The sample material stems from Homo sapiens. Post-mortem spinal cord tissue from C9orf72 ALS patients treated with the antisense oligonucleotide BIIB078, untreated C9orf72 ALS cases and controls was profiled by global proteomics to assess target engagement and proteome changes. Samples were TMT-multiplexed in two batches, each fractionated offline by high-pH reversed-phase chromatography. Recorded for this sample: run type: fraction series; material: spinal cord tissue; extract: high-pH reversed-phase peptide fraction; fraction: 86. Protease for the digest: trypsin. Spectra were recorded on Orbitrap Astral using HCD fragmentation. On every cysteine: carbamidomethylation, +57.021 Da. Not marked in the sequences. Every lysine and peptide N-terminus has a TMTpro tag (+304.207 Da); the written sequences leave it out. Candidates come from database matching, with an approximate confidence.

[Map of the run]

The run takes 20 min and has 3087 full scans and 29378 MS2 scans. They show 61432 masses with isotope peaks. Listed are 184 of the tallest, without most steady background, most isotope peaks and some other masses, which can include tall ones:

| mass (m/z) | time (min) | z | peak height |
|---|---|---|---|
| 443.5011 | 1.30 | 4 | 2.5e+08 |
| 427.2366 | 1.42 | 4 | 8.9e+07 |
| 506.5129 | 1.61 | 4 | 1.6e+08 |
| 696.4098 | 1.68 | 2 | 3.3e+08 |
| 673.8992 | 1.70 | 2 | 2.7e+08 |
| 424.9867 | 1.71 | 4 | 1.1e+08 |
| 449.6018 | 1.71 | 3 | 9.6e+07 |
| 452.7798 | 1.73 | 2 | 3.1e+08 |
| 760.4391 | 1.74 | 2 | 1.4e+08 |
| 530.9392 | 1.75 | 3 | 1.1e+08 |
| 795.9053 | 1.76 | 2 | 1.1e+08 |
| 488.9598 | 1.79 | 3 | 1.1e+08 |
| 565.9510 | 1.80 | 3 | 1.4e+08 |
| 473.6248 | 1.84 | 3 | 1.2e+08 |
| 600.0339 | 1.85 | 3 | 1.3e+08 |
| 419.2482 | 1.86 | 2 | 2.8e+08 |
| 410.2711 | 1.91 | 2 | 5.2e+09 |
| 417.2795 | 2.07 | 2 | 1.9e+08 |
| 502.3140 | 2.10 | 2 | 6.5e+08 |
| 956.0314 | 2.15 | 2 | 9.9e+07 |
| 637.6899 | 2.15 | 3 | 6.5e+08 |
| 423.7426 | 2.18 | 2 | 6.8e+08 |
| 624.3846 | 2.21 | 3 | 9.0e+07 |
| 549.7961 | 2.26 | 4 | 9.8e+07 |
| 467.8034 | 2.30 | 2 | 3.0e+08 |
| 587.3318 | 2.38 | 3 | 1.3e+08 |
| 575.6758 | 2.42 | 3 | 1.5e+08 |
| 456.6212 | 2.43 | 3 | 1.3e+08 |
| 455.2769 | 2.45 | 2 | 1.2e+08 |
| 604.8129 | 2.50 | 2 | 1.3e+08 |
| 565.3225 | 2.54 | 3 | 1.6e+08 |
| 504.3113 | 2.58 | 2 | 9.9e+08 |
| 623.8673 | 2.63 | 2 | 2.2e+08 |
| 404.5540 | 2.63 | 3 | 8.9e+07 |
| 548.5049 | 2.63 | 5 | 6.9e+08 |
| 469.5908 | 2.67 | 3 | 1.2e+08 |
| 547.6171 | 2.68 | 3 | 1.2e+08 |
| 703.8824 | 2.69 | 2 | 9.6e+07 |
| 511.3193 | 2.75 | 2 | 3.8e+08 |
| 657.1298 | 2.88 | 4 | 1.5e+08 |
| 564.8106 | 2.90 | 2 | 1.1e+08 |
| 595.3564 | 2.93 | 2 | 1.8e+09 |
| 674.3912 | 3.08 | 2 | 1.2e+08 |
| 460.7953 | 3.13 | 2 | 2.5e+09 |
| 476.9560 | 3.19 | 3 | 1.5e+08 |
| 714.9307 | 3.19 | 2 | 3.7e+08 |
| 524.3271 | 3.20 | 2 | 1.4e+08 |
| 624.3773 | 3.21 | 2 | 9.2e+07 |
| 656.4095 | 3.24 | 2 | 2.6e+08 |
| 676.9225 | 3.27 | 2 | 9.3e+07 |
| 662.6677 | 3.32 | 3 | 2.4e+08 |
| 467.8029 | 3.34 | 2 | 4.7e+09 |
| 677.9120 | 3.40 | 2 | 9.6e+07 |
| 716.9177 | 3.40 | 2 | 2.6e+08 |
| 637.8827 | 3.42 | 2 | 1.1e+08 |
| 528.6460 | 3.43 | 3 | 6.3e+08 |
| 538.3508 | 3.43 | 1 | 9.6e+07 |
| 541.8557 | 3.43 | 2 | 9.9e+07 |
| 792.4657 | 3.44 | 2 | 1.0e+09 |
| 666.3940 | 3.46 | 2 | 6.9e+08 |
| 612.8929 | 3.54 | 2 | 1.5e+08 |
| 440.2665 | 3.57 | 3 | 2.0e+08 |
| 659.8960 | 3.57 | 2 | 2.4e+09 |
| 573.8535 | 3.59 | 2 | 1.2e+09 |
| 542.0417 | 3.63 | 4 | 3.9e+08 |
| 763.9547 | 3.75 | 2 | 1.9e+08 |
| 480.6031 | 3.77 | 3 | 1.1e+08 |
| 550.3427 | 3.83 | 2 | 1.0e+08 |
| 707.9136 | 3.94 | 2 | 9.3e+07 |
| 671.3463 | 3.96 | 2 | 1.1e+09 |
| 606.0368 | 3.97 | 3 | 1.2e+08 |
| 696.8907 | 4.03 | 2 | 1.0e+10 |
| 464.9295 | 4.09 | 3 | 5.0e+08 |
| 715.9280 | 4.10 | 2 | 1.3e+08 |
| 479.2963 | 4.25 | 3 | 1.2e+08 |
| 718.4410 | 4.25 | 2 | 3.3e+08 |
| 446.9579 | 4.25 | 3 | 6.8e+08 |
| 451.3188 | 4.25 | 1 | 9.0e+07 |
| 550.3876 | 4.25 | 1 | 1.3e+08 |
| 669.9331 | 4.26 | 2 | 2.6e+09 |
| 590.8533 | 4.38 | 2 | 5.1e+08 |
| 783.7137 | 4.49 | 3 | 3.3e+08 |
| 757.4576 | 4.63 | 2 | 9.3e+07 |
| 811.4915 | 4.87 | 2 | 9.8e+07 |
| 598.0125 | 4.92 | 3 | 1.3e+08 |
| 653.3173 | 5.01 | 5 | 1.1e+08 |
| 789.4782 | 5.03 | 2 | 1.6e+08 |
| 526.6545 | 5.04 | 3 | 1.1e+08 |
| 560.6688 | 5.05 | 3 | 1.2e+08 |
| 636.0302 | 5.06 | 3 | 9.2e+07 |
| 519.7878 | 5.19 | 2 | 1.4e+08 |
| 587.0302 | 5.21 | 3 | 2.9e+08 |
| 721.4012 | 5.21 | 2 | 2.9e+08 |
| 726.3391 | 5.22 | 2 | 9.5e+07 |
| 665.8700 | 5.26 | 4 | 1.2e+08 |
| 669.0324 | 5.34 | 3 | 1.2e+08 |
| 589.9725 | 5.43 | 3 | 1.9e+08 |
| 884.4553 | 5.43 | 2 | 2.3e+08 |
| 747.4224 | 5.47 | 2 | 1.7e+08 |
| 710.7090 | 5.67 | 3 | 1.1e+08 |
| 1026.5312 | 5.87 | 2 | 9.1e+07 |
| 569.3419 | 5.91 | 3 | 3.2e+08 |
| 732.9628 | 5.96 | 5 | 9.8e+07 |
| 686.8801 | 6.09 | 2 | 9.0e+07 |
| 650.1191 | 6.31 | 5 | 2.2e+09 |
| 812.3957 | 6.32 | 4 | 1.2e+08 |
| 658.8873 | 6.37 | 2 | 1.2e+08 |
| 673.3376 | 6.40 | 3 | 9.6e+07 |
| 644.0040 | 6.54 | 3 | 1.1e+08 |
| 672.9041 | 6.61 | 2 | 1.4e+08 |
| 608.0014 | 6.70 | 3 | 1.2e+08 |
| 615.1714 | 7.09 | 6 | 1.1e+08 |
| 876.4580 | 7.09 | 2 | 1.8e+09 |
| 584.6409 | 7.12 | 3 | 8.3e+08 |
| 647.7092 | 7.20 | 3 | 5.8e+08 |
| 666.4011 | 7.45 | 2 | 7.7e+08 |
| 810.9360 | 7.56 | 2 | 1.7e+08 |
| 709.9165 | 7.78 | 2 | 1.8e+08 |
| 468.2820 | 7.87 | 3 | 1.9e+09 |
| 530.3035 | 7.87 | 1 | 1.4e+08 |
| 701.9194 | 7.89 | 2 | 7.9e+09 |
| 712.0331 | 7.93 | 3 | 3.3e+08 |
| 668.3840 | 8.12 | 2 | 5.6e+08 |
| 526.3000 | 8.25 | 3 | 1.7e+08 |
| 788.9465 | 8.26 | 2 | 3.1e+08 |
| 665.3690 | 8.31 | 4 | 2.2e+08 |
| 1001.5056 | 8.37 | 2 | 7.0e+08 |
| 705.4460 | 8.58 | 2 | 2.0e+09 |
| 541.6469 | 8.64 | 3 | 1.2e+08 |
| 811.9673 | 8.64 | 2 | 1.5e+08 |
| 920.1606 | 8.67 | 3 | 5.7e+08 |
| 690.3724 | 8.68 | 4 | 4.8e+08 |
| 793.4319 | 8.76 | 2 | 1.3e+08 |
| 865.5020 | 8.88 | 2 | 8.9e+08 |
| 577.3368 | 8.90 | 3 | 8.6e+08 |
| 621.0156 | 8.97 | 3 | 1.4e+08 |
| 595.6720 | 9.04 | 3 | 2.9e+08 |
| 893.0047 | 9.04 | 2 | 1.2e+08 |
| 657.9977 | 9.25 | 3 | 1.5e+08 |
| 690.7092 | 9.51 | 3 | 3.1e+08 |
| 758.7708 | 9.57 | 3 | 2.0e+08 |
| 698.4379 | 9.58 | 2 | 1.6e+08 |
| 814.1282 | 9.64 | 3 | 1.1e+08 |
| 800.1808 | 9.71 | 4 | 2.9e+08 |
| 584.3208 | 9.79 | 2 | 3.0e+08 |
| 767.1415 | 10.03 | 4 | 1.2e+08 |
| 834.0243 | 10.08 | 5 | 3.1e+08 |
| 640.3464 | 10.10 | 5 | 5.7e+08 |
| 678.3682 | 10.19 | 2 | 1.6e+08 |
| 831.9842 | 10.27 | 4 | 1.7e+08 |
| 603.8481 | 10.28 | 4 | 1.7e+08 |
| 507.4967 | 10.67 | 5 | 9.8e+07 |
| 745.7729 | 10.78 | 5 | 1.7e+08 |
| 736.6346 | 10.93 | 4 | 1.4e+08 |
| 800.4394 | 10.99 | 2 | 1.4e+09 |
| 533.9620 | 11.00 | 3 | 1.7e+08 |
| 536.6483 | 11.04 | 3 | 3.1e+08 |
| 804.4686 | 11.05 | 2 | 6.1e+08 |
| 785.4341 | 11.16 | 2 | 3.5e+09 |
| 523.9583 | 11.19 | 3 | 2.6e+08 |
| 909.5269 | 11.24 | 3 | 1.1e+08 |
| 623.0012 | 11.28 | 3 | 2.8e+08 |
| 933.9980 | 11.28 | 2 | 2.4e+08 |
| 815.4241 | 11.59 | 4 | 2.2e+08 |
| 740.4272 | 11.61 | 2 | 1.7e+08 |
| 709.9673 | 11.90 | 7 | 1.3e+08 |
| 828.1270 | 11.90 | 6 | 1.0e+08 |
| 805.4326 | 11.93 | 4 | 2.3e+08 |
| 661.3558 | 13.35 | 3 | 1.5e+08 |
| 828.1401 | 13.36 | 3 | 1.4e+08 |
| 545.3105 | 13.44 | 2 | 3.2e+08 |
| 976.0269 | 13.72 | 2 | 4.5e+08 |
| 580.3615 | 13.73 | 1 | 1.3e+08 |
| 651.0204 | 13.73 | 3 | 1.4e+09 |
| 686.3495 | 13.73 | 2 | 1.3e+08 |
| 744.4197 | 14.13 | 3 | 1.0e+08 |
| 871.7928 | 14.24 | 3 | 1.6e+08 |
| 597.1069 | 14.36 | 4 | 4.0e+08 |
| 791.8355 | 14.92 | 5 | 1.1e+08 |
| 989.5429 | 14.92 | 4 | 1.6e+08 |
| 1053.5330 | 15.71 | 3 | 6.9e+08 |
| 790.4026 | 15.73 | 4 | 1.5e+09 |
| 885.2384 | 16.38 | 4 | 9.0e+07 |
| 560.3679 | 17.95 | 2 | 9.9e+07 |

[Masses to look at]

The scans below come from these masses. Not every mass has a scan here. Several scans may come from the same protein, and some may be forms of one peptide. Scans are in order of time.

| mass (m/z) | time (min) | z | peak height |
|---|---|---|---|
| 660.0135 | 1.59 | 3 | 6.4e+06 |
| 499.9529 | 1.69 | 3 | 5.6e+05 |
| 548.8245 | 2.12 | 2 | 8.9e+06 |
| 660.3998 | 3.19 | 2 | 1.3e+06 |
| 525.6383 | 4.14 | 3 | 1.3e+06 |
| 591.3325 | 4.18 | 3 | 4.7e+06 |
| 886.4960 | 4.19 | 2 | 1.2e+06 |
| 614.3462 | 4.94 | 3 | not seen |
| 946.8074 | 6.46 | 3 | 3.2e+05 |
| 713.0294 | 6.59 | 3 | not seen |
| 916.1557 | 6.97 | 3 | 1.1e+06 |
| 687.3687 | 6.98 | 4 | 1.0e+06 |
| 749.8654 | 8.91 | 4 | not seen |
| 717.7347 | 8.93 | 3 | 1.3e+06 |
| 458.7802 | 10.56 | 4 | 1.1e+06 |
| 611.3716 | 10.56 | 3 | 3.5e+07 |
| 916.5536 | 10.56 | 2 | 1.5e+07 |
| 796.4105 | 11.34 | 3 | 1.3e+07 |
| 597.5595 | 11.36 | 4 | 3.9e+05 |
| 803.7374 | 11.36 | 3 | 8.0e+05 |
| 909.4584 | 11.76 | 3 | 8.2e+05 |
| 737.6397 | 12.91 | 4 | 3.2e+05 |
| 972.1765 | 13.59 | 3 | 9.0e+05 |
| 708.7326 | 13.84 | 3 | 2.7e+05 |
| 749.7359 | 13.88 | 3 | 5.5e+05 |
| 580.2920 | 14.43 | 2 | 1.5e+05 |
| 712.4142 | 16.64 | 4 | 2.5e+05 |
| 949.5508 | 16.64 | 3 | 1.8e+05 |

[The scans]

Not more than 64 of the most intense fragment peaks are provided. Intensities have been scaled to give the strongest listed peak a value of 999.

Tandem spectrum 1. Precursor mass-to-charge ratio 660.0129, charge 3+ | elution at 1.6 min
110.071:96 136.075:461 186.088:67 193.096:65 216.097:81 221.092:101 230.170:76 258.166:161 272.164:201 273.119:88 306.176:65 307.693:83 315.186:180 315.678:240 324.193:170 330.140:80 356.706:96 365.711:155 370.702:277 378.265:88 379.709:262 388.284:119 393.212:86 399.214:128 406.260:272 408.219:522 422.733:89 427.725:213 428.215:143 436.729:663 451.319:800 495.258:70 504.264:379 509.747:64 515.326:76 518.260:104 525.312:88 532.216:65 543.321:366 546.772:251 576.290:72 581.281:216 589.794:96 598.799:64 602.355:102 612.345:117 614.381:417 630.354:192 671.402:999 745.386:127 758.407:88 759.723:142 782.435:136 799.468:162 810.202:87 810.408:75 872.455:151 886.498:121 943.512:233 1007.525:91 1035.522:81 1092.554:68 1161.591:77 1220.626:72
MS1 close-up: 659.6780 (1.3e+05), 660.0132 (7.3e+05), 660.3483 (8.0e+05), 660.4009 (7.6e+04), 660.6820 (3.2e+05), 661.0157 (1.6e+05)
Peak annotations: 451.319 -> y1, 614.381 -> y2, 307.693 -> y2++, 671.402 -> y3, 799.468 -> y4, 886.498 -> y5, 943.512 -> y6, 1220.626 -> y9, 406.260 -> b1, 543.321 -> b2, 272.164 -> b2++, 630.354 -> b3, 315.678 -> b3++, 758.407 -> b4, 379.709 -> b4++, 408.219 -> b5++, 872.455 -> b6, 436.729 -> b6++, 1035.522 -> b7, 518.260 -> b7++, 1092.554 -> b8, 546.772 -> b8++, 782.435 -> y4-NH3, 525.312 -> b2-H2O, 612.345 -> b3-H2O, 370.702 -> b4-H2O++, 399.214 -> b5-H2O++, 427.725 -> b6-H2O++, 428.215 -> b6-NH3++, 509.747 -> b7-NH3++, 581.281 -> b9-H2O++, 378.265 -> a1, 515.326 -> a2, 602.355 -> a3, 1007.525 -> a7, 186.088 -> int QG, 193.096 -> int GY-CO, 216.097 -> int SQ, 221.092 -> int GY, 273.119 -> int SQG, 330.140 -> int SQGG, 110.071 -> imm H, 136.075 -> imm Y
First choice: THSQGGYGSQGYK
Confidence: very high
From: Phenylalanine--tRNA ligase alpha subunit (FARSA, Q9Y285)

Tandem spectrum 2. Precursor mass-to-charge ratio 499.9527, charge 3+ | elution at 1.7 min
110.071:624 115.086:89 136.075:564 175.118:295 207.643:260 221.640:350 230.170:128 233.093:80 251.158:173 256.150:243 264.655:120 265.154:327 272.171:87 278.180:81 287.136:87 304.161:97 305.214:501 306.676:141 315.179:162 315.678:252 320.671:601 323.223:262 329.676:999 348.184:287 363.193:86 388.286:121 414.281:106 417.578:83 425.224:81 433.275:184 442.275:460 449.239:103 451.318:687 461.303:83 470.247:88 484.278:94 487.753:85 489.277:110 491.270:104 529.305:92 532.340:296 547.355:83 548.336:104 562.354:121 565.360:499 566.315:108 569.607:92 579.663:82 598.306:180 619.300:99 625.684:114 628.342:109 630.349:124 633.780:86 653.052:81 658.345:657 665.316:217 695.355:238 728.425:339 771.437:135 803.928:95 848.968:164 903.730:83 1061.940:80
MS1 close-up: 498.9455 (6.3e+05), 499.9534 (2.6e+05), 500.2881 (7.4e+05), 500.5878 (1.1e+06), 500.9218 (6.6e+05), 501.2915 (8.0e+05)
Peak annotations: 175.118 -> y1, 470.247 -> y4, 598.306 -> y5, 695.355 -> y6, 348.184 -> y6++, 433.275 -> b2, 532.340 -> b3, 110.071 -> imm H, 305.214 -> cleaved tag
First choice: AGVISAPQSHAR
Confidence: very high
From: Synaptojanin-1 (SYNJ1, O43426)

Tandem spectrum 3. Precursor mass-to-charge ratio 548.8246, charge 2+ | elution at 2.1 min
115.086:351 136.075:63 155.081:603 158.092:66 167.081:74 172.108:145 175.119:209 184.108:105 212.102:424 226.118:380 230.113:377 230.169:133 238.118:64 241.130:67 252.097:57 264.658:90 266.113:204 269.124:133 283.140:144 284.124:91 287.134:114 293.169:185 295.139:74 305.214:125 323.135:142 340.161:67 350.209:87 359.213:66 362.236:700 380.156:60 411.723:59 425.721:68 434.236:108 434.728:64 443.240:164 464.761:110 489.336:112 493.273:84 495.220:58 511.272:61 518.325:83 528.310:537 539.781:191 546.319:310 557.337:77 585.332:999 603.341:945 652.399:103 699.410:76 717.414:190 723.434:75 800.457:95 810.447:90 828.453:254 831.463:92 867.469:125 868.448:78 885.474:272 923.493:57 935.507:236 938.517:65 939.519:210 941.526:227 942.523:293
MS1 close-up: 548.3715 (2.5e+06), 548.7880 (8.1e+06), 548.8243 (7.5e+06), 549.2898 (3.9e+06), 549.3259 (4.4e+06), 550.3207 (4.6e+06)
Peak annotations: 175.119 -> y1, 489.336 -> b2, 652.399 -> b3, 723.434 -> b4, 158.092 -> y1-NH3, 136.075 -> imm Y, 305.214 -> cleaved tag
First choice: ALYAQAR
Confidence: high
From: Inter-alpha-trypsin inhibitor heavy chain H2 (ITIH2, P19823)

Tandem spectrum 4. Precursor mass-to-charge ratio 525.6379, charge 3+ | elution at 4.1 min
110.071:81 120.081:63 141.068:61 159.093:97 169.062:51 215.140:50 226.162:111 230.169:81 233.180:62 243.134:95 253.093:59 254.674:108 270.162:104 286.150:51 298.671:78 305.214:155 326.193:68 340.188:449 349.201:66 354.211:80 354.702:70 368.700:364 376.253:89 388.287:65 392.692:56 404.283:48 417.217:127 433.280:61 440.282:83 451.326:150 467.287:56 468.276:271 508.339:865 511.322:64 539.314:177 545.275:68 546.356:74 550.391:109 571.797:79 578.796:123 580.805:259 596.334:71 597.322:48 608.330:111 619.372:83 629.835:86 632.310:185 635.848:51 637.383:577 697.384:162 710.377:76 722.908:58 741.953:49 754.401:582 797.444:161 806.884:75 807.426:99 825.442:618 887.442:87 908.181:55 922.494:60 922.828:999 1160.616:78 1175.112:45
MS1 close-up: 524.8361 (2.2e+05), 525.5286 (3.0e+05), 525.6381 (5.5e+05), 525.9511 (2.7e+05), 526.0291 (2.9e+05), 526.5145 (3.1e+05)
Peak annotations: 451.326 -> y1, 226.162 -> y1++, 508.339 -> y2, 254.674 -> y2++, 637.383 -> y3, 468.276 -> b1, 539.314 -> b2, 596.334 -> b3, 697.384 -> b4, 754.401 -> b5, 825.442 -> b6, 619.372 -> y3-H2O, 807.426 -> b6-H2O, 440.282 -> a1, 511.322 -> a2, 797.444 -> a6, 215.140 -> int LE-CO, 243.134 -> int LE, 305.214 -> cleaved tag
First choice: YAGTGALEGK
Confidence: very high
From: Synaptojanin-1 (SYNJ1, O43426)

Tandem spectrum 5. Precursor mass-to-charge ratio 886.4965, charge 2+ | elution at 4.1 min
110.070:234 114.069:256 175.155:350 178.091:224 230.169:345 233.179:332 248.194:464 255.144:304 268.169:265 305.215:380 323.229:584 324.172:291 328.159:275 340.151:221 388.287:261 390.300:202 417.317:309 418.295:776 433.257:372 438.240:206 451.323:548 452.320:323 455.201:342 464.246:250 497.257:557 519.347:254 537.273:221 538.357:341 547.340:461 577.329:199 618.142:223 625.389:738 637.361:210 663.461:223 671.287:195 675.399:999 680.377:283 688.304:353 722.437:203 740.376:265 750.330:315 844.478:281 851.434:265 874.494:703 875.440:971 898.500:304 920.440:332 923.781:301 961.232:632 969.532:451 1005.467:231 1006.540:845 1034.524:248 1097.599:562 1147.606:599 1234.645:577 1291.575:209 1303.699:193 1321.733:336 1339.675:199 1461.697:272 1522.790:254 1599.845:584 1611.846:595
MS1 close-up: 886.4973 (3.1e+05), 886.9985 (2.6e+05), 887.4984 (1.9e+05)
Peak annotations: 451.323 -> y1, 538.357 -> y2, 625.389 -> y3, 898.500 -> y5, 969.532 -> y6, 1097.599 -> y7, 418.295 -> b1, 547.340 -> b2, 675.399 -> b3, 874.494 -> b5, 1034.524 -> b6, 1147.606 -> b7, 1234.645 -> b8, 390.300 -> a1, 519.347 -> a2, 328.159 -> int QQA, 305.215 -> cleaved tag
First choice: LEQQACLSSK
Confidence: very high
From: Testican-2 (SPOCK2, Q92563)

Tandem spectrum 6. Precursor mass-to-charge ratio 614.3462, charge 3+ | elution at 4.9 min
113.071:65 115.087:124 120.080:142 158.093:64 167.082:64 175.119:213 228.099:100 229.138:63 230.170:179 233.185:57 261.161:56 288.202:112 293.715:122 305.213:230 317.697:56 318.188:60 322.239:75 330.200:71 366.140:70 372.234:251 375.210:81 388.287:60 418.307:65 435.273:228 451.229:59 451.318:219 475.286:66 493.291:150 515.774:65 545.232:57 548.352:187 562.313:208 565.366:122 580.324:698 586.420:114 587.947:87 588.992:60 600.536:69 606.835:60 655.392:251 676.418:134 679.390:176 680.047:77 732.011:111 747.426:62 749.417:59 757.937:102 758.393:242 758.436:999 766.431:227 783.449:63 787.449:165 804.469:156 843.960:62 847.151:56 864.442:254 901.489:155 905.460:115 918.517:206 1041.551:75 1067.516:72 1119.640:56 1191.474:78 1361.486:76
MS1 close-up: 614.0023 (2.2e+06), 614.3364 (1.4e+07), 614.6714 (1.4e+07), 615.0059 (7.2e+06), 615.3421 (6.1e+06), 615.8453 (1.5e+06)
Peak annotations: 175.119 -> y1, 288.202 -> y2, 435.273 -> y3, 548.352 -> y4, 676.418 -> y5, 804.469 -> y6, 918.517 -> y7, 493.291 -> b2, 580.324 -> b3, 679.390 -> b4, 766.431 -> b5, 158.093 -> y1-NH3, 330.200 -> y5-NH3++, 787.449 -> y6-NH3, 901.489 -> y7-NH3, 475.286 -> b2-H2O, 562.313 -> b3-H2O, 120.080 -> imm F, 305.213 -> cleaved tag
First choice: STSVSRNQQIFLR isolated at M+1
Confidence: moderate
Other contenders: STSVSRN[Deamidated]QQIFLR - very low
Deamidation and a 13C precursor both add about 1 Da.
From: Growth factor receptor-bound protein 2 (GRB2, P62993)

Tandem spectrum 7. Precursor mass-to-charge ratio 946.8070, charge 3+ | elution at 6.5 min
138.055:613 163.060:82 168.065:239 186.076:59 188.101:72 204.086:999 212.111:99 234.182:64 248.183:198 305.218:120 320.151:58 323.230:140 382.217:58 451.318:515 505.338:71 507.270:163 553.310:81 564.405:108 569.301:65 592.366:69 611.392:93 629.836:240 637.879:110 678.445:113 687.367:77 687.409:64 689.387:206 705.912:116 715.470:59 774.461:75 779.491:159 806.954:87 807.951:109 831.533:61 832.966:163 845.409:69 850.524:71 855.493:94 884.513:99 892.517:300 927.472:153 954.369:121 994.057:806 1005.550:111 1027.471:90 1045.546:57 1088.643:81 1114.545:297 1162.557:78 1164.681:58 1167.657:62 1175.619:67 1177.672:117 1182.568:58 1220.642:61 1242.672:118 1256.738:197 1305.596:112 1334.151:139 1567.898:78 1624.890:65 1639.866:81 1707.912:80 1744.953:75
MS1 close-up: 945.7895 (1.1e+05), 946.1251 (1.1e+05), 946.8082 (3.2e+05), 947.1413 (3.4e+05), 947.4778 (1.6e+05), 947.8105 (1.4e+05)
Peak annotations: 451.318 -> y1, 564.405 -> y2, 678.445 -> y3, 779.491 -> y4, 850.524 -> y5, 1164.681 -> y8, 507.270 -> b2, 1005.550 -> b7, 1220.642 -> b9, 592.366 -> a3, 138.055 -> ox HexNAc fragment, 168.065 -> ox HexNAc-2H2O, 186.076 -> ox HexNAc-H2O, 204.086 -> ox HexNAc, 892.517 -> Y0++, 994.057 -> Y1++
First choice: DSLSIN[Glycan:HexNAc2Hex4]ATNIK
Confidence: high
From: Epidermal growth factor receptor (EGFR, P00533)

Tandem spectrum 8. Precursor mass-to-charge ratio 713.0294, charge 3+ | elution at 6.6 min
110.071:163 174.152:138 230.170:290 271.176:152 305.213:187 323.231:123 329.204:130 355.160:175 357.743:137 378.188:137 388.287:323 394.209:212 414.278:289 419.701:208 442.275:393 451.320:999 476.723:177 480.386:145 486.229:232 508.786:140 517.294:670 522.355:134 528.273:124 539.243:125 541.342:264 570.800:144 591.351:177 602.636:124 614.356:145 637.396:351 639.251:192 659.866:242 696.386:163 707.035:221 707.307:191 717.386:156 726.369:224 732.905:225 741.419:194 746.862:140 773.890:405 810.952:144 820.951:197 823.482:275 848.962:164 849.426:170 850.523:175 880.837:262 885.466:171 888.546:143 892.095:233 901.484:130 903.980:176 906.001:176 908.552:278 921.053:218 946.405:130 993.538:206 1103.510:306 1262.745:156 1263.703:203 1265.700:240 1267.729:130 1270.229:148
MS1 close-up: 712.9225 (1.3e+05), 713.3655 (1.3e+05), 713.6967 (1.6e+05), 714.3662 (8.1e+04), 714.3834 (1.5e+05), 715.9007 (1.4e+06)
Peak annotations: 451.320 -> y1, 637.396 -> y2, 823.482 -> y3, 442.275 -> b1, 541.342 -> b2, 271.176 -> b2++, 394.209 -> b4++, 1103.510 -> b7, 486.229 -> b6-NH3++, 414.278 -> a1, 707.035 -> p-H2O+++, 110.071 -> imm H, 305.213 -> cleaved tag
First choice: HVMDNSDPNWWK
Confidence: very high
From: Growth factor receptor-bound protein 2 (GRB2, P62993)

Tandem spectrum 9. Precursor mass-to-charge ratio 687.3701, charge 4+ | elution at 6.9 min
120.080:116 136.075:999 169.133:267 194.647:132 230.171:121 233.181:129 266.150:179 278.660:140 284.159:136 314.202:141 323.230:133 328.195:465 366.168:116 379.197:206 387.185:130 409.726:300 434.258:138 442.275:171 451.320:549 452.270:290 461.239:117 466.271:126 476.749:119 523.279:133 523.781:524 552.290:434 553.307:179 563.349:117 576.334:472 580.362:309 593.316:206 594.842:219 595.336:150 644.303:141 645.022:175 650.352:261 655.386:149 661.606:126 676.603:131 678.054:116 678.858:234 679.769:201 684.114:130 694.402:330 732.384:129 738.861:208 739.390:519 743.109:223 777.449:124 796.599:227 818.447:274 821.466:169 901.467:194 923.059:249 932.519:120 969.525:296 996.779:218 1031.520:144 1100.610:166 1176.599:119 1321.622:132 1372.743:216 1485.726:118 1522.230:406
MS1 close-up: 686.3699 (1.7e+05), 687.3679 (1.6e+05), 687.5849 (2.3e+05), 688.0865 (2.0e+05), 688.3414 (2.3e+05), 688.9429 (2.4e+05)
Peak annotations: 451.320 -> y1, 580.362 -> y2, 694.402 -> y3, 969.525 -> y6, 442.275 -> b1, 278.660 -> b2++, 655.386 -> b3, 328.195 -> b3++, 818.447 -> b4, 409.726 -> b4++, 466.271 -> b5++, 523.781 -> b6++, 552.290 -> b7++, 777.449 -> y4-H2O, 476.749 -> y6-NH3++, 650.352 -> b9-H2O++, 732.384 -> b10-NH3++, 266.150 -> int PVS-H2O, 284.159 -> int PVS, 366.168 -> int TYT, 387.185 -> int N[Deamidated]GIT, 461.239 -> int YTPV, 136.075 -> imm Y
First choice: HNVYIN[Deamidated]GITYTPVSSTNEK
Confidence: high
From: Alpha-2-macroglobulin (A2M, P01023)

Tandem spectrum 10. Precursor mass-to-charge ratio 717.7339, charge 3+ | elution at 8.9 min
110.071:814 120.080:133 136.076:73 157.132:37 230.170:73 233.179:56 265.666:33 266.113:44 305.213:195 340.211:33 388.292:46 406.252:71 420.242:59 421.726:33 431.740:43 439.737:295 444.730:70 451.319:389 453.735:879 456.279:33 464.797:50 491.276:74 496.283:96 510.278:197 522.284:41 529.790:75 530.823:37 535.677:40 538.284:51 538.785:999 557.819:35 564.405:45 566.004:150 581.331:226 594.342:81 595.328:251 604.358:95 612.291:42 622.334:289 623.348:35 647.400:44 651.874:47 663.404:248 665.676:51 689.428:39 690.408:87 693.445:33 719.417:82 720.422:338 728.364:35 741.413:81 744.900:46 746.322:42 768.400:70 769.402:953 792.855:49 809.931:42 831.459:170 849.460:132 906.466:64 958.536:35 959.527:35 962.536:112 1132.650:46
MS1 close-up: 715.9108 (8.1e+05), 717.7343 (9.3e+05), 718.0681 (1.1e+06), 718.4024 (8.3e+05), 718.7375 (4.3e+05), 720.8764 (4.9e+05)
Peak annotations: 451.319 -> y1, 663.404 -> y3, 720.422 -> y4, 849.460 -> y5, 962.536 -> y6, 1132.650 -> y8, 622.334 -> b3, 769.402 -> b4, 906.466 -> b5, 453.735 -> b5++, 510.278 -> b6++, 538.785 -> b7++, 595.328 -> b8++, 651.874 -> b9++, 744.900 -> b11++, 831.459 -> y5-H2O, 557.819 -> y8-H2O++, 444.730 -> b5-H2O++, 529.790 -> b7-H2O++, 594.342 -> a3, 741.413 -> a4, 110.071 -> imm H, 120.080 -> imm F, 305.213 -> cleaved tag
First choice: TSEFHLGLIEGPDK
Confidence: very high
From: Isoform 3 of Microtubule-associated protein 4 (MAP4, P27816-3)

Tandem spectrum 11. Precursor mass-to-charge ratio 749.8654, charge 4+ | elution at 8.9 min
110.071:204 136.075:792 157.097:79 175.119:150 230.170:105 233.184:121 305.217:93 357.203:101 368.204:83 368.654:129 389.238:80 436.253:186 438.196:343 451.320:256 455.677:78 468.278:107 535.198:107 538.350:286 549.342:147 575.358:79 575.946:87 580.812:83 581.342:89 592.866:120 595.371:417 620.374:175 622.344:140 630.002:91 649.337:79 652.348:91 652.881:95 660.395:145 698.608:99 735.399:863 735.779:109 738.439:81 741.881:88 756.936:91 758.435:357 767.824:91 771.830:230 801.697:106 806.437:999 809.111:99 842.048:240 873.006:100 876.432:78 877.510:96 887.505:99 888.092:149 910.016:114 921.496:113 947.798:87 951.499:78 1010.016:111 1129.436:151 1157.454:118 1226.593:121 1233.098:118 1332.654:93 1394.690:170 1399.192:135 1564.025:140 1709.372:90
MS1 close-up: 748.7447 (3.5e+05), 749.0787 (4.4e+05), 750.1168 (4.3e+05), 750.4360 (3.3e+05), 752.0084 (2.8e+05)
Peak annotations: 451.320 -> y1, 538.350 -> y2, 595.371 -> y3, 758.435 -> y4, 921.496 -> y5, 436.253 -> b1, 549.342 -> b2, 620.374 -> b3, 735.399 -> b4, 806.437 -> b5, 1226.593 -> b9-NH3, 438.196 -> int PPQD, 136.075 -> imm Y
First choice: MLADAPPQDPSCCSGALYYGSK
Confidence: high
From: Inter-alpha-trypsin inhibitor heavy chain H2 (ITIH2, P19823)

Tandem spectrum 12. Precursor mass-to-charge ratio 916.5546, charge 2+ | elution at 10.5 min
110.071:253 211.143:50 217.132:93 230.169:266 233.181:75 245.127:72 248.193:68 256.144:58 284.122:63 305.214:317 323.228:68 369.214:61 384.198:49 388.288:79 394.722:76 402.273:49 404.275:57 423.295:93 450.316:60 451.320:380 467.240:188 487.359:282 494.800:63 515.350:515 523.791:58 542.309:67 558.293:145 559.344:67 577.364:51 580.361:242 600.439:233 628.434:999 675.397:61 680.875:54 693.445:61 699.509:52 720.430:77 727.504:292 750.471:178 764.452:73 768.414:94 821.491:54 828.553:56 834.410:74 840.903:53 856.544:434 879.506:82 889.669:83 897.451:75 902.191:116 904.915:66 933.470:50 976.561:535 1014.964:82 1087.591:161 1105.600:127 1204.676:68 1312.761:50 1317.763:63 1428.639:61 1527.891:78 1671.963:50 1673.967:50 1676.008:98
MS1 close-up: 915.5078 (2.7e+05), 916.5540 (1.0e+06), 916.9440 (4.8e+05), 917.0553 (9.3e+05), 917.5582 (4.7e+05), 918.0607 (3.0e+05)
Peak annotations: 451.320 -> y1, 580.361 -> y2, 693.445 -> y3, 750.471 -> y4, 879.506 -> y5, 976.561 -> y6, 1105.600 -> y7, 1204.676 -> y8, 1317.763 -> y9, 515.350 -> b2, 628.434 -> b3, 727.504 -> b4, 856.544 -> b5, 1087.591 -> y7-H2O, 487.359 -> a2, 600.439 -> a3, 699.509 -> a4, 828.553 -> a5, 284.122 -> int PEG, 305.214 -> cleaved tag
First choice: PLLVEPEGLEK
Confidence: very high
From: Alpha-2-macroglobulin (A2M, P01023)

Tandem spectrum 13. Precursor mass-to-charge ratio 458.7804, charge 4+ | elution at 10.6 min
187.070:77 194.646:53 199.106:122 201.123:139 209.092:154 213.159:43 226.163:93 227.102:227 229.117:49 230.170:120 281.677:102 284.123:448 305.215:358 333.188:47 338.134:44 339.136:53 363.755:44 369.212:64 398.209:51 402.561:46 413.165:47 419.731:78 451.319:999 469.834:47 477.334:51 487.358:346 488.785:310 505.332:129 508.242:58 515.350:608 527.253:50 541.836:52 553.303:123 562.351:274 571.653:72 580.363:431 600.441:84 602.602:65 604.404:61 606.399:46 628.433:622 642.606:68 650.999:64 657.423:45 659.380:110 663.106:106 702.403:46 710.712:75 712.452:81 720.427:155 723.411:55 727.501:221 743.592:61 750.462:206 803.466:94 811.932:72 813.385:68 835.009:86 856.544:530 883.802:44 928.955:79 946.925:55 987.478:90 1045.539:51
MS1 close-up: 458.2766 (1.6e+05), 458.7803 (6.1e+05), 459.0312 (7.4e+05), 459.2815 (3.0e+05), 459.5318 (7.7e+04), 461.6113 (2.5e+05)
Same neutral mass as scan 12, in a different charge state and at about the same time. Shared peaks include that scan's b2, b3, b4, b5, y1, y2 and y4.
Peak annotations: 451.319 -> y1, 226.163 -> y1++, 580.363 -> y2, 750.462 -> y4, 488.785 -> y6++, 553.303 -> y7++, 659.380 -> y9++, 515.350 -> b2, 628.433 -> b3, 727.501 -> b4, 856.544 -> b5, 562.351 -> y2-H2O, 281.677 -> y2-H2O++, 487.358 -> a2, 600.441 -> a3, 187.070 -> int EG, 199.106 -> int EP-CO, 201.123 -> int VE-CO, 209.092 -> int EP-H2O, 213.159 -> int LV, 227.102 -> int EP, 229.117 -> int VE, 284.123 -> int PEG, 413.165 -> int EPEG, 305.215 -> cleaved tag
First choice: PLLVEPEGLEK
Confidence: very high
From: Alpha-2-macroglobulin (A2M, P01023)

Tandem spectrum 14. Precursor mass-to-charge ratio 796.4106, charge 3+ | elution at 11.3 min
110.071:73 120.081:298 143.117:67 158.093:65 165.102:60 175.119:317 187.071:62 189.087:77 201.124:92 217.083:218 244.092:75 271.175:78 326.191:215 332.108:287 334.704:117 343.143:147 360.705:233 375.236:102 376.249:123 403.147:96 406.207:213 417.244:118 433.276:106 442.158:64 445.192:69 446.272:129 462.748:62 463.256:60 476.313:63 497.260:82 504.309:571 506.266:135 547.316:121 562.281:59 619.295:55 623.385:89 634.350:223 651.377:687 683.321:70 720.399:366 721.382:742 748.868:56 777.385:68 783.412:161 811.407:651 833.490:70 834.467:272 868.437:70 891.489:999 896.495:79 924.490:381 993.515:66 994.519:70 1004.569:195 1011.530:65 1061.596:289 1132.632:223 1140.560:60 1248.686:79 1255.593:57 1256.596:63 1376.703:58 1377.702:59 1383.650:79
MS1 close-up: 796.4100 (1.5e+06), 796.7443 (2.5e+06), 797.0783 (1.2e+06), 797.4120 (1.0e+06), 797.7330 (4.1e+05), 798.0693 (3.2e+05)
Peak annotations: 175.119 -> y1, 375.236 -> y3, 446.272 -> y4, 547.316 -> y5, 634.350 -> y6, 721.382 -> y7, 834.467 -> y8, 891.489 -> y9, 1004.569 -> y10, 1061.596 -> y11, 1132.632 -> y12, 1376.703 -> y14, 376.249 -> b1, 433.276 -> b2, 504.309 -> b3, 651.377 -> b4, 811.407 -> b5, 924.490 -> b6, 1011.530 -> b7, 1140.560 -> b8, 1255.593 -> b9, 1383.650 -> b11, 158.093 -> y1-NH3, 271.175 -> y2-NH3, 993.515 -> b7-H2O, 476.313 -> a3, 623.385 -> a4, 783.412 -> a5, 896.495 -> a6, 187.071 -> int DA, 189.087 -> int ST, 201.124 -> int LS, 217.083 -> int SE, 244.092 -> int DAG, 332.108 -> int SED, 403.147 -> int SEDA, 445.192 -> int LSED, 120.081 -> imm F, 994.519 -> b7-H2O 13C, 1256.596 -> b9 13C, 1377.702 -> y14 13C
First choice: AGAFCLSEDAGLGISSTASLR
Confidence: very high
From: Alpha-2-macroglobulin (A2M, P01023) (or a close relative)

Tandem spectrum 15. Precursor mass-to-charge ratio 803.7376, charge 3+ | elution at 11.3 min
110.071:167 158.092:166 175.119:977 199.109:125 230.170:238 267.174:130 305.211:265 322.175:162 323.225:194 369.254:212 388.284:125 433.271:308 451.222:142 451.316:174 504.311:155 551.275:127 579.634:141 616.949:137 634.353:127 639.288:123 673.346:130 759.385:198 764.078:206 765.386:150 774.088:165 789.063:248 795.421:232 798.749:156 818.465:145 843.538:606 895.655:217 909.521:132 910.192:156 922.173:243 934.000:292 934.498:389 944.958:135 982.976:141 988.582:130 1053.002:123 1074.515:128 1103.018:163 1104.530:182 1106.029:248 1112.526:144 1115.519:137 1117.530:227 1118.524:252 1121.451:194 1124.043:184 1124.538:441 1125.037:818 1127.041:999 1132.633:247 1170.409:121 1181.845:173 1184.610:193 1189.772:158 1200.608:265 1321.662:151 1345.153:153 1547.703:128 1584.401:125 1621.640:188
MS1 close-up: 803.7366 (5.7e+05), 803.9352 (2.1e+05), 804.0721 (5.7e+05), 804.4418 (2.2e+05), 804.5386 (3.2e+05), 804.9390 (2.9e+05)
Peak annotations: 175.119 -> y1, 634.353 -> y6, 1132.633 -> y12, 433.271 -> b2, 504.311 -> b3, 158.092 -> y1-NH3
First choice: AGAFCLSEDAGLGISSTASLR with a sodium ion in place of a proton (+21.982 Da); the site is not settled
Confidence: low
From: Alpha-2-macroglobulin (A2M, P01023) (or a close relative), if the peptide is right

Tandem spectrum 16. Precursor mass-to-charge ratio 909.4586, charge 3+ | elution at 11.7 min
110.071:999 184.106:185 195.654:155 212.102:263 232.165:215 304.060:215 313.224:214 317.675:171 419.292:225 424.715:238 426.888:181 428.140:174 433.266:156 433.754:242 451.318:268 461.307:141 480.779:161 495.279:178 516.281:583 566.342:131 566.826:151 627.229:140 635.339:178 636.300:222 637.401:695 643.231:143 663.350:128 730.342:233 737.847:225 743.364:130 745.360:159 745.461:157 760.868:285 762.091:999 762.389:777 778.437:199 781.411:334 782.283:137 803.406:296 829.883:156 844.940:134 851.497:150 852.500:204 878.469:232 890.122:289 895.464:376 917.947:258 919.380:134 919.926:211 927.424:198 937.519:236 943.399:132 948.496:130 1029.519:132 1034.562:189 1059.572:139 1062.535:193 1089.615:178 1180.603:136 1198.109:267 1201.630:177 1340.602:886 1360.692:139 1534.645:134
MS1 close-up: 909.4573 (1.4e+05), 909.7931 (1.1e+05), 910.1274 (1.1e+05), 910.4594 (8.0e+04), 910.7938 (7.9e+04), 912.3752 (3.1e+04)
Peak annotations: 451.318 -> y1, 637.401 -> y2, 937.519 -> y4, 1034.562 -> y5, 317.675 -> b3++, 781.411 -> b4, 516.281 -> b6++, 110.071 -> imm H
First choice: R[Deamidated]GDFIHVMDNSDPNWWK
Confidence: very low
From: Growth factor receptor-bound protein 2 (GRB2, P62993), if the peptide is right

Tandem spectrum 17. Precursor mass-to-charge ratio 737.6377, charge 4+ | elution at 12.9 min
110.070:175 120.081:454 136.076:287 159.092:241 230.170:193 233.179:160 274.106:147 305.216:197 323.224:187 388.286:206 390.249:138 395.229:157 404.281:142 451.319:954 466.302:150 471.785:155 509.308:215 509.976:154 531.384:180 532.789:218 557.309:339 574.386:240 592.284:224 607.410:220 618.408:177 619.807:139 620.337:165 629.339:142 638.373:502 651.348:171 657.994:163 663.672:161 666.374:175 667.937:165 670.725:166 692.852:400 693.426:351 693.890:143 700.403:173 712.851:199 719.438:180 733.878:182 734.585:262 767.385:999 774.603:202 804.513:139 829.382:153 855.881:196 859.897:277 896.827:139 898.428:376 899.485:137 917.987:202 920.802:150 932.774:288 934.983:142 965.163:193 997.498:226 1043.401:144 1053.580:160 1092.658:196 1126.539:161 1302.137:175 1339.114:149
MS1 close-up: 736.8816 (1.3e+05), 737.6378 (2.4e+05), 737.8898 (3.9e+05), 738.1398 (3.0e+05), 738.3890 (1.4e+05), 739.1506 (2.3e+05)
Peak annotations: 451.319 -> y1, 693.426 -> y3, 1053.580 -> y7, 620.337 -> y9++, 509.308 -> b2, 767.385 -> b4, 898.428 -> b5, 997.498 -> b6, 1126.539 -> b7, 120.081 -> imm F, 305.216 -> cleaved tag
First choice: GFEEMVELNAGNIVSASTTNQK
Confidence: high
From: Synaptojanin-1 (SYNJ1, O43426)

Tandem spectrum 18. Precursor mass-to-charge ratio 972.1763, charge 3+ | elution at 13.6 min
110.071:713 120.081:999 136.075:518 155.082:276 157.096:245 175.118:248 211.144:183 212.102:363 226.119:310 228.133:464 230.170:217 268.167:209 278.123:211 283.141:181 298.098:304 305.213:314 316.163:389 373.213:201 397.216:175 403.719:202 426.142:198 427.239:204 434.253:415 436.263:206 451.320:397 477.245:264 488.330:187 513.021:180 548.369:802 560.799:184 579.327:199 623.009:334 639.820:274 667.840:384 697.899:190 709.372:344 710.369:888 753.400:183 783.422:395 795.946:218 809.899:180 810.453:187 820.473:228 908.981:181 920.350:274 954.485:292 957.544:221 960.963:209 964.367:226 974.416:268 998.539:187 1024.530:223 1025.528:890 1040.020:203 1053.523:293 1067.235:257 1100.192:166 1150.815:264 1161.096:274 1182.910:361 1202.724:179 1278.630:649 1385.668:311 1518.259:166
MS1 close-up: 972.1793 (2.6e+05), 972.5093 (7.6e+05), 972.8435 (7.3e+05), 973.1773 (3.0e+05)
Peak annotations: 451.320 -> y1, 548.369 -> y2, 1053.523 -> y6, 1278.630 -> y8, 639.820 -> y8++, 434.253 -> b1, 710.369 -> b3, 954.485 -> b5, 1025.528 -> b6, 316.163 -> int PFA, 120.081 -> imm F, 305.213 -> cleaved tag
First choice: EEFPFALGVQTLPQTCDEPK
Confidence: high
From: Alpha-2-macroglobulin (A2M, P01023)

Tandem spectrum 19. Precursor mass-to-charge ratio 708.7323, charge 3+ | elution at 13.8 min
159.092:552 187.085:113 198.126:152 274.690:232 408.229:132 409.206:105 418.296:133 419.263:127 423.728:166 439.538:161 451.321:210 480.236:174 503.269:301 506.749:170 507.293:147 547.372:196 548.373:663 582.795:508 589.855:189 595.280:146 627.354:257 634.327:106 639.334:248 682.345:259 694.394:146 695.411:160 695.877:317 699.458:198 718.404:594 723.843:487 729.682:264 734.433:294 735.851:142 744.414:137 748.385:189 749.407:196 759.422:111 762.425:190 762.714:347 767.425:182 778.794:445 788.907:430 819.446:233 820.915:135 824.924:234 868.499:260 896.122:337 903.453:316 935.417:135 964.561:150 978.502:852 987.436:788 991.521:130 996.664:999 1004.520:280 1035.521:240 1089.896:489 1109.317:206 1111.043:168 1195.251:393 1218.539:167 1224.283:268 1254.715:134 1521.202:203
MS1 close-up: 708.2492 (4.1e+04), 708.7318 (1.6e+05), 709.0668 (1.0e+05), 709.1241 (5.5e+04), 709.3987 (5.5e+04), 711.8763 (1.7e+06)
Peak annotations: 451.321 -> y1, 548.373 -> y2, 274.690 -> y2++, 734.433 -> y4, 762.425 -> b4, 978.502 -> b6, 744.414 -> b4-H2O, 159.092 -> imm W
First choice: N[Deamidated]QTLTDWLLDAPK
Confidence: low
Other contenders: NQ[Deamidated]TLTDWLLDAPK - low
The peaks do not settle the modification site.
From: Synaptojanin-1 (SYNJ1, O43426)

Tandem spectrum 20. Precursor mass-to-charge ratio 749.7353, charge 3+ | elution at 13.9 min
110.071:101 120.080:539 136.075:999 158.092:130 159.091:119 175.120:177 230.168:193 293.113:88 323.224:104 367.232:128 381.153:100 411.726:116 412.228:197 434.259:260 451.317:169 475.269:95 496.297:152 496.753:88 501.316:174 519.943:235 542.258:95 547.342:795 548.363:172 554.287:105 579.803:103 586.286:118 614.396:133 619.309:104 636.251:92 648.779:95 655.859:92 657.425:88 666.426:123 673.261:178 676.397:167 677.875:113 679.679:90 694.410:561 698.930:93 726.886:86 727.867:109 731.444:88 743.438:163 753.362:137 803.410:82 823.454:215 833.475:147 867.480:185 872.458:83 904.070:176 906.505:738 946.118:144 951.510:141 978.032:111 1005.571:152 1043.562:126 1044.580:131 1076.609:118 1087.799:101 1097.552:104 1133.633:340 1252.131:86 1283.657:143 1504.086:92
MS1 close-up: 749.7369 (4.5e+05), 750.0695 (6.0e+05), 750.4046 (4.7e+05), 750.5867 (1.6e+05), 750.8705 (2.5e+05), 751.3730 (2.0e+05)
Peak annotations: 175.120 -> y1, 501.316 -> y4, 614.396 -> y5, 743.438 -> y6, 906.505 -> y7, 1005.571 -> y8, 1076.609 -> y9, 1133.633 -> y10, 434.259 -> b1, 547.342 -> b2, 694.410 -> b3, 823.454 -> b4, 951.510 -> b5, 158.092 -> y1-NH3, 676.397 -> b3-H2O, 1097.552 -> b6-NH3, 293.113 -> int YE, 120.080 -> imm F, 136.075 -> imm Y
First choice: ELFEQYGAVYEINVLR
Confidence: very high
From: CUGBP Elav-like family member 1 (CELF1, Q92879)

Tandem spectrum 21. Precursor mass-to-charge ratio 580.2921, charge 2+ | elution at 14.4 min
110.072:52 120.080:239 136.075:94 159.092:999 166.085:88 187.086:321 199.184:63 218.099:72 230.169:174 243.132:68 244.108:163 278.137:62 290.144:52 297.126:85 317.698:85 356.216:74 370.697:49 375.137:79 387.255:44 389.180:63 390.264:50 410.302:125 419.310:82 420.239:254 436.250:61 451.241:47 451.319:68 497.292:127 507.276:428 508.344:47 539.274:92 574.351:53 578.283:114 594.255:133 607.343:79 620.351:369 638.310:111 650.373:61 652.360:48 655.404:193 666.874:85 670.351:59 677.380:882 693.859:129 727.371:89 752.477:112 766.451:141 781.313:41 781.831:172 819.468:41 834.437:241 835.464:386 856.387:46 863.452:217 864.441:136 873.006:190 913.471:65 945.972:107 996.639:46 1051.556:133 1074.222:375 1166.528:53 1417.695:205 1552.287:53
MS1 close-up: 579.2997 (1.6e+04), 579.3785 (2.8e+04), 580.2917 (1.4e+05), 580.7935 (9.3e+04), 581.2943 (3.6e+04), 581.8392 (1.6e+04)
Peak annotations: 166.085 -> y1, 297.126 -> y2, 420.239 -> b1, 507.276 -> b2, 620.351 -> b3, 677.380 -> b4, 863.452 -> b5, 835.464 -> a5, 120.080 -> imm F, 159.092 -> imm W
First choice: DSIGWMF
Confidence: high
Other contenders: DSLGWMF - very low
Mass alone cannot separate the I and L versions.
From: Testican-2 (SPOCK2, Q92563) (or a close relative)

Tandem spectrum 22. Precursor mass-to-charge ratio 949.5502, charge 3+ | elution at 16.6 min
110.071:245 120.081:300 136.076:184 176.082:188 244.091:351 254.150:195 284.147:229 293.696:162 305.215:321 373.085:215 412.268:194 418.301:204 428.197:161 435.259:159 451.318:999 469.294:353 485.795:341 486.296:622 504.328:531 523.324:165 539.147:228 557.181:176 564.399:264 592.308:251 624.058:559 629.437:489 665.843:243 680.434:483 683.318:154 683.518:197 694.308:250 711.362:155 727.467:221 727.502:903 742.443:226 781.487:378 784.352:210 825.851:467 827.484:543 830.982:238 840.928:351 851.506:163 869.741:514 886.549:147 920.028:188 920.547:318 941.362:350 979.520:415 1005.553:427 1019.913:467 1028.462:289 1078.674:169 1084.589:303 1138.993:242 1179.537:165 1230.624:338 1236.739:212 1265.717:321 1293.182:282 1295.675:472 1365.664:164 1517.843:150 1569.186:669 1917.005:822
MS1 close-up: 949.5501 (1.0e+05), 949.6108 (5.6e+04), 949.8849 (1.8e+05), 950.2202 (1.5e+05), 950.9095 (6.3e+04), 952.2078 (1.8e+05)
Peak annotations: 451.318 -> y1, 564.399 -> y2, 418.301 -> b1, 727.502 -> b4, 1084.589 -> b17++, 305.215 -> cleaved tag
First choice: LPIVN[Deamidated]EDDELVAIIARTDLK
Confidence: very low
From: Inosine-5'-monophosphate dehydrogenase 2 (IMPDH2, P12268), if the peptide is right

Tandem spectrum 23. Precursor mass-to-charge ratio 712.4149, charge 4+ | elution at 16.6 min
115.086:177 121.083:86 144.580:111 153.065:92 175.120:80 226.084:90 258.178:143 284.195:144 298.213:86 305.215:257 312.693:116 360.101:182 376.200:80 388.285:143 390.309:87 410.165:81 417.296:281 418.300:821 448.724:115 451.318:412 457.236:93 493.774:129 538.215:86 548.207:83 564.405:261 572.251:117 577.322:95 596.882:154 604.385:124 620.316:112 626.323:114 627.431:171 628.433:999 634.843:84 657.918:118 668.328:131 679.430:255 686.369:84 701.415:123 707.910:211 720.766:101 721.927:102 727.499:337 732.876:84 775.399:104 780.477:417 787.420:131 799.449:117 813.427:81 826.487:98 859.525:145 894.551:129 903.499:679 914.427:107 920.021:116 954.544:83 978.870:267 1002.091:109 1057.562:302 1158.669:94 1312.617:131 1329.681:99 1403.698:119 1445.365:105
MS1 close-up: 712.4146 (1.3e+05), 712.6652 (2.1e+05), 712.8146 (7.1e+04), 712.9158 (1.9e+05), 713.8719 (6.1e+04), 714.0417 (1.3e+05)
Peak annotations: 451.318 -> y1, 564.405 -> y2, 679.430 -> y3, 780.477 -> y4, 418.300 -> b1, 628.433 -> b3, 727.499 -> b4, 1329.681 -> b9, 707.910 -> p-NH3++++, 284.195 -> int LVA, 298.213 -> int AII, 360.101 -> int EDD, 668.328 -> int PIVNED, 305.215 -> cleaved tag
First choice: LPIVNEDDELVAIIARTDLK isolated at M+1
Confidence: low
Other contenders: LPIVN[Deamidated]EDDELVAIIARTDLK - very low
Deamidation and a 13C precursor both add about 1 Da.
From: Inosine-5'-monophosphate dehydrogenase 2 (IMPDH2, P12268)

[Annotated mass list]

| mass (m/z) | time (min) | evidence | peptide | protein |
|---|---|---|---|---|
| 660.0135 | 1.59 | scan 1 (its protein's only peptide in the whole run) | THSQGGYGSQGYK | FARSA (rests on one peptide) |
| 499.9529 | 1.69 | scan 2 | AGVISAPQSHAR | SYNJ1 |
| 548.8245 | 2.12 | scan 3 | ALYAQAR | ITIH2 |
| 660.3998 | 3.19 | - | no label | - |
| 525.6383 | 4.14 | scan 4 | YAGTGALEGK | SYNJ1 |
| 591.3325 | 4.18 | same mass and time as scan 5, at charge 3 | LEQQACLSSK | SPOCK2 |
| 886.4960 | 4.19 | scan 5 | LEQQACLSSK | SPOCK2 |
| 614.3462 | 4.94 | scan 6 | STSVSRNQQIFLR isolated at M+1 (uncertain) | GRB2 |
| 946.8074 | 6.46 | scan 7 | DSLSIN[Glycan:HexNAc2Hex4]ATNIK | EGFR |
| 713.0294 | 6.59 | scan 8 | HVMDNSDPNWWK | GRB2 |
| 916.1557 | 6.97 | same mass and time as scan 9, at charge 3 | HNVYIN[Deamidated]GITYTPVSSTNEK | A2M |
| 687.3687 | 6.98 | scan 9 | HNVYIN[Deamidated]GITYTPVSSTNEK | A2M |
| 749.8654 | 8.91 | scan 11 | MLADAPPQDPSCCSGALYYGSK | ITIH2 |
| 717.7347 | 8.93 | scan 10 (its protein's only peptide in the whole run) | TSEFHLGLIEGPDK | MAP4 (rests on one peptide) |
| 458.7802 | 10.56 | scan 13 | PLLVEPEGLEK | A2M |
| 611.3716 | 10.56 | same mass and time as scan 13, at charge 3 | PLLVEPEGLEK | A2M |
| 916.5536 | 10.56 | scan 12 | PLLVEPEGLEK | A2M |
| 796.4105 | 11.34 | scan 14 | AGAFCLSEDAGLGISSTASLR | A2M (or a close relative) |
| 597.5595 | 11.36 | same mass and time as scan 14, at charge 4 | AGAFCLSEDAGLGISSTASLR | A2M (or a close relative) |
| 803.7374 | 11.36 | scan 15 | AGAFCLSEDAGLGISSTASLR, carrying a sodium ion in place of a proton (+21.982 Da) at an undetermined site (only a guess) | A2M (or a close relative), if the peptide is right |
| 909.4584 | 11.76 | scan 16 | R[Deamidated]GDFIHVMDNSDPNWWK (only a guess) | GRB2, if the peptide is right |
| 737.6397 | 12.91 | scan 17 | GFEEMVELNAGNIVSASTTNQK | SYNJ1 |
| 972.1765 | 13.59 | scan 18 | EEFPFALGVQTLPQTCDEPK | A2M |
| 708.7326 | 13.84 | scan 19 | N[Deamidated]QTLTDWLLDAPK (site uncertain) | SYNJ1 |
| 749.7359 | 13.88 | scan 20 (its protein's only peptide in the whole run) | ELFEQYGAVYEINVLR | CELF1 (rests on one peptide) |
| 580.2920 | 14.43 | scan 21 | DSIGWMF | SPOCK2 (or a close relative) |
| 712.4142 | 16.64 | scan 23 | LPIVNEDDELVAIIARTDLK isolated at M+1 (uncertain) | IMPDH2 |
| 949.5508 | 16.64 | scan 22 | LPIVN[Deamidated]EDDELVAIIARTDLK (only a guess) | IMPDH2, if the peptide is right |

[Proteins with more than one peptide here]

- Scans 2, 4, 17 and 19: 4 peptides of Synaptojanin-1 (SYNJ1, O43426). These scans cover residues 440-449, 555-567, 588-609 and 1202-1213 of its 1573 residues.
- Scans 3 and 11: 2 peptides of Inter-alpha-trypsin inhibitor heavy chain H2 (ITIH2, P19823). These scans cover residues 140-146 and 639-660 of its 946 residues.
- Scans 5 and 21: 2 peptides of Testican-2 (SPOCK2, Q92563). These scans cover residues 161-170 and 248-254 of its 424 residues. 1 of the peptides could also come from a close relative.
- Scans 6 and 8: 2 peptides of Growth factor receptor-bound protein 2 (GRB2, P62993). These scans cover residues 137-149 and 184-195 of its 217 residues. Scan 16 may belong here too.
- Scans 9, 12, 13, 14 and 18: 4 peptides of Alpha-2-macroglobulin (A2M, P01023). These scans cover residues 646-664, 767-787, 902-912 and 1337-1356 of its 1474 residues. 1 of the peptides could also come from a close relative. Scan 15 may belong here too.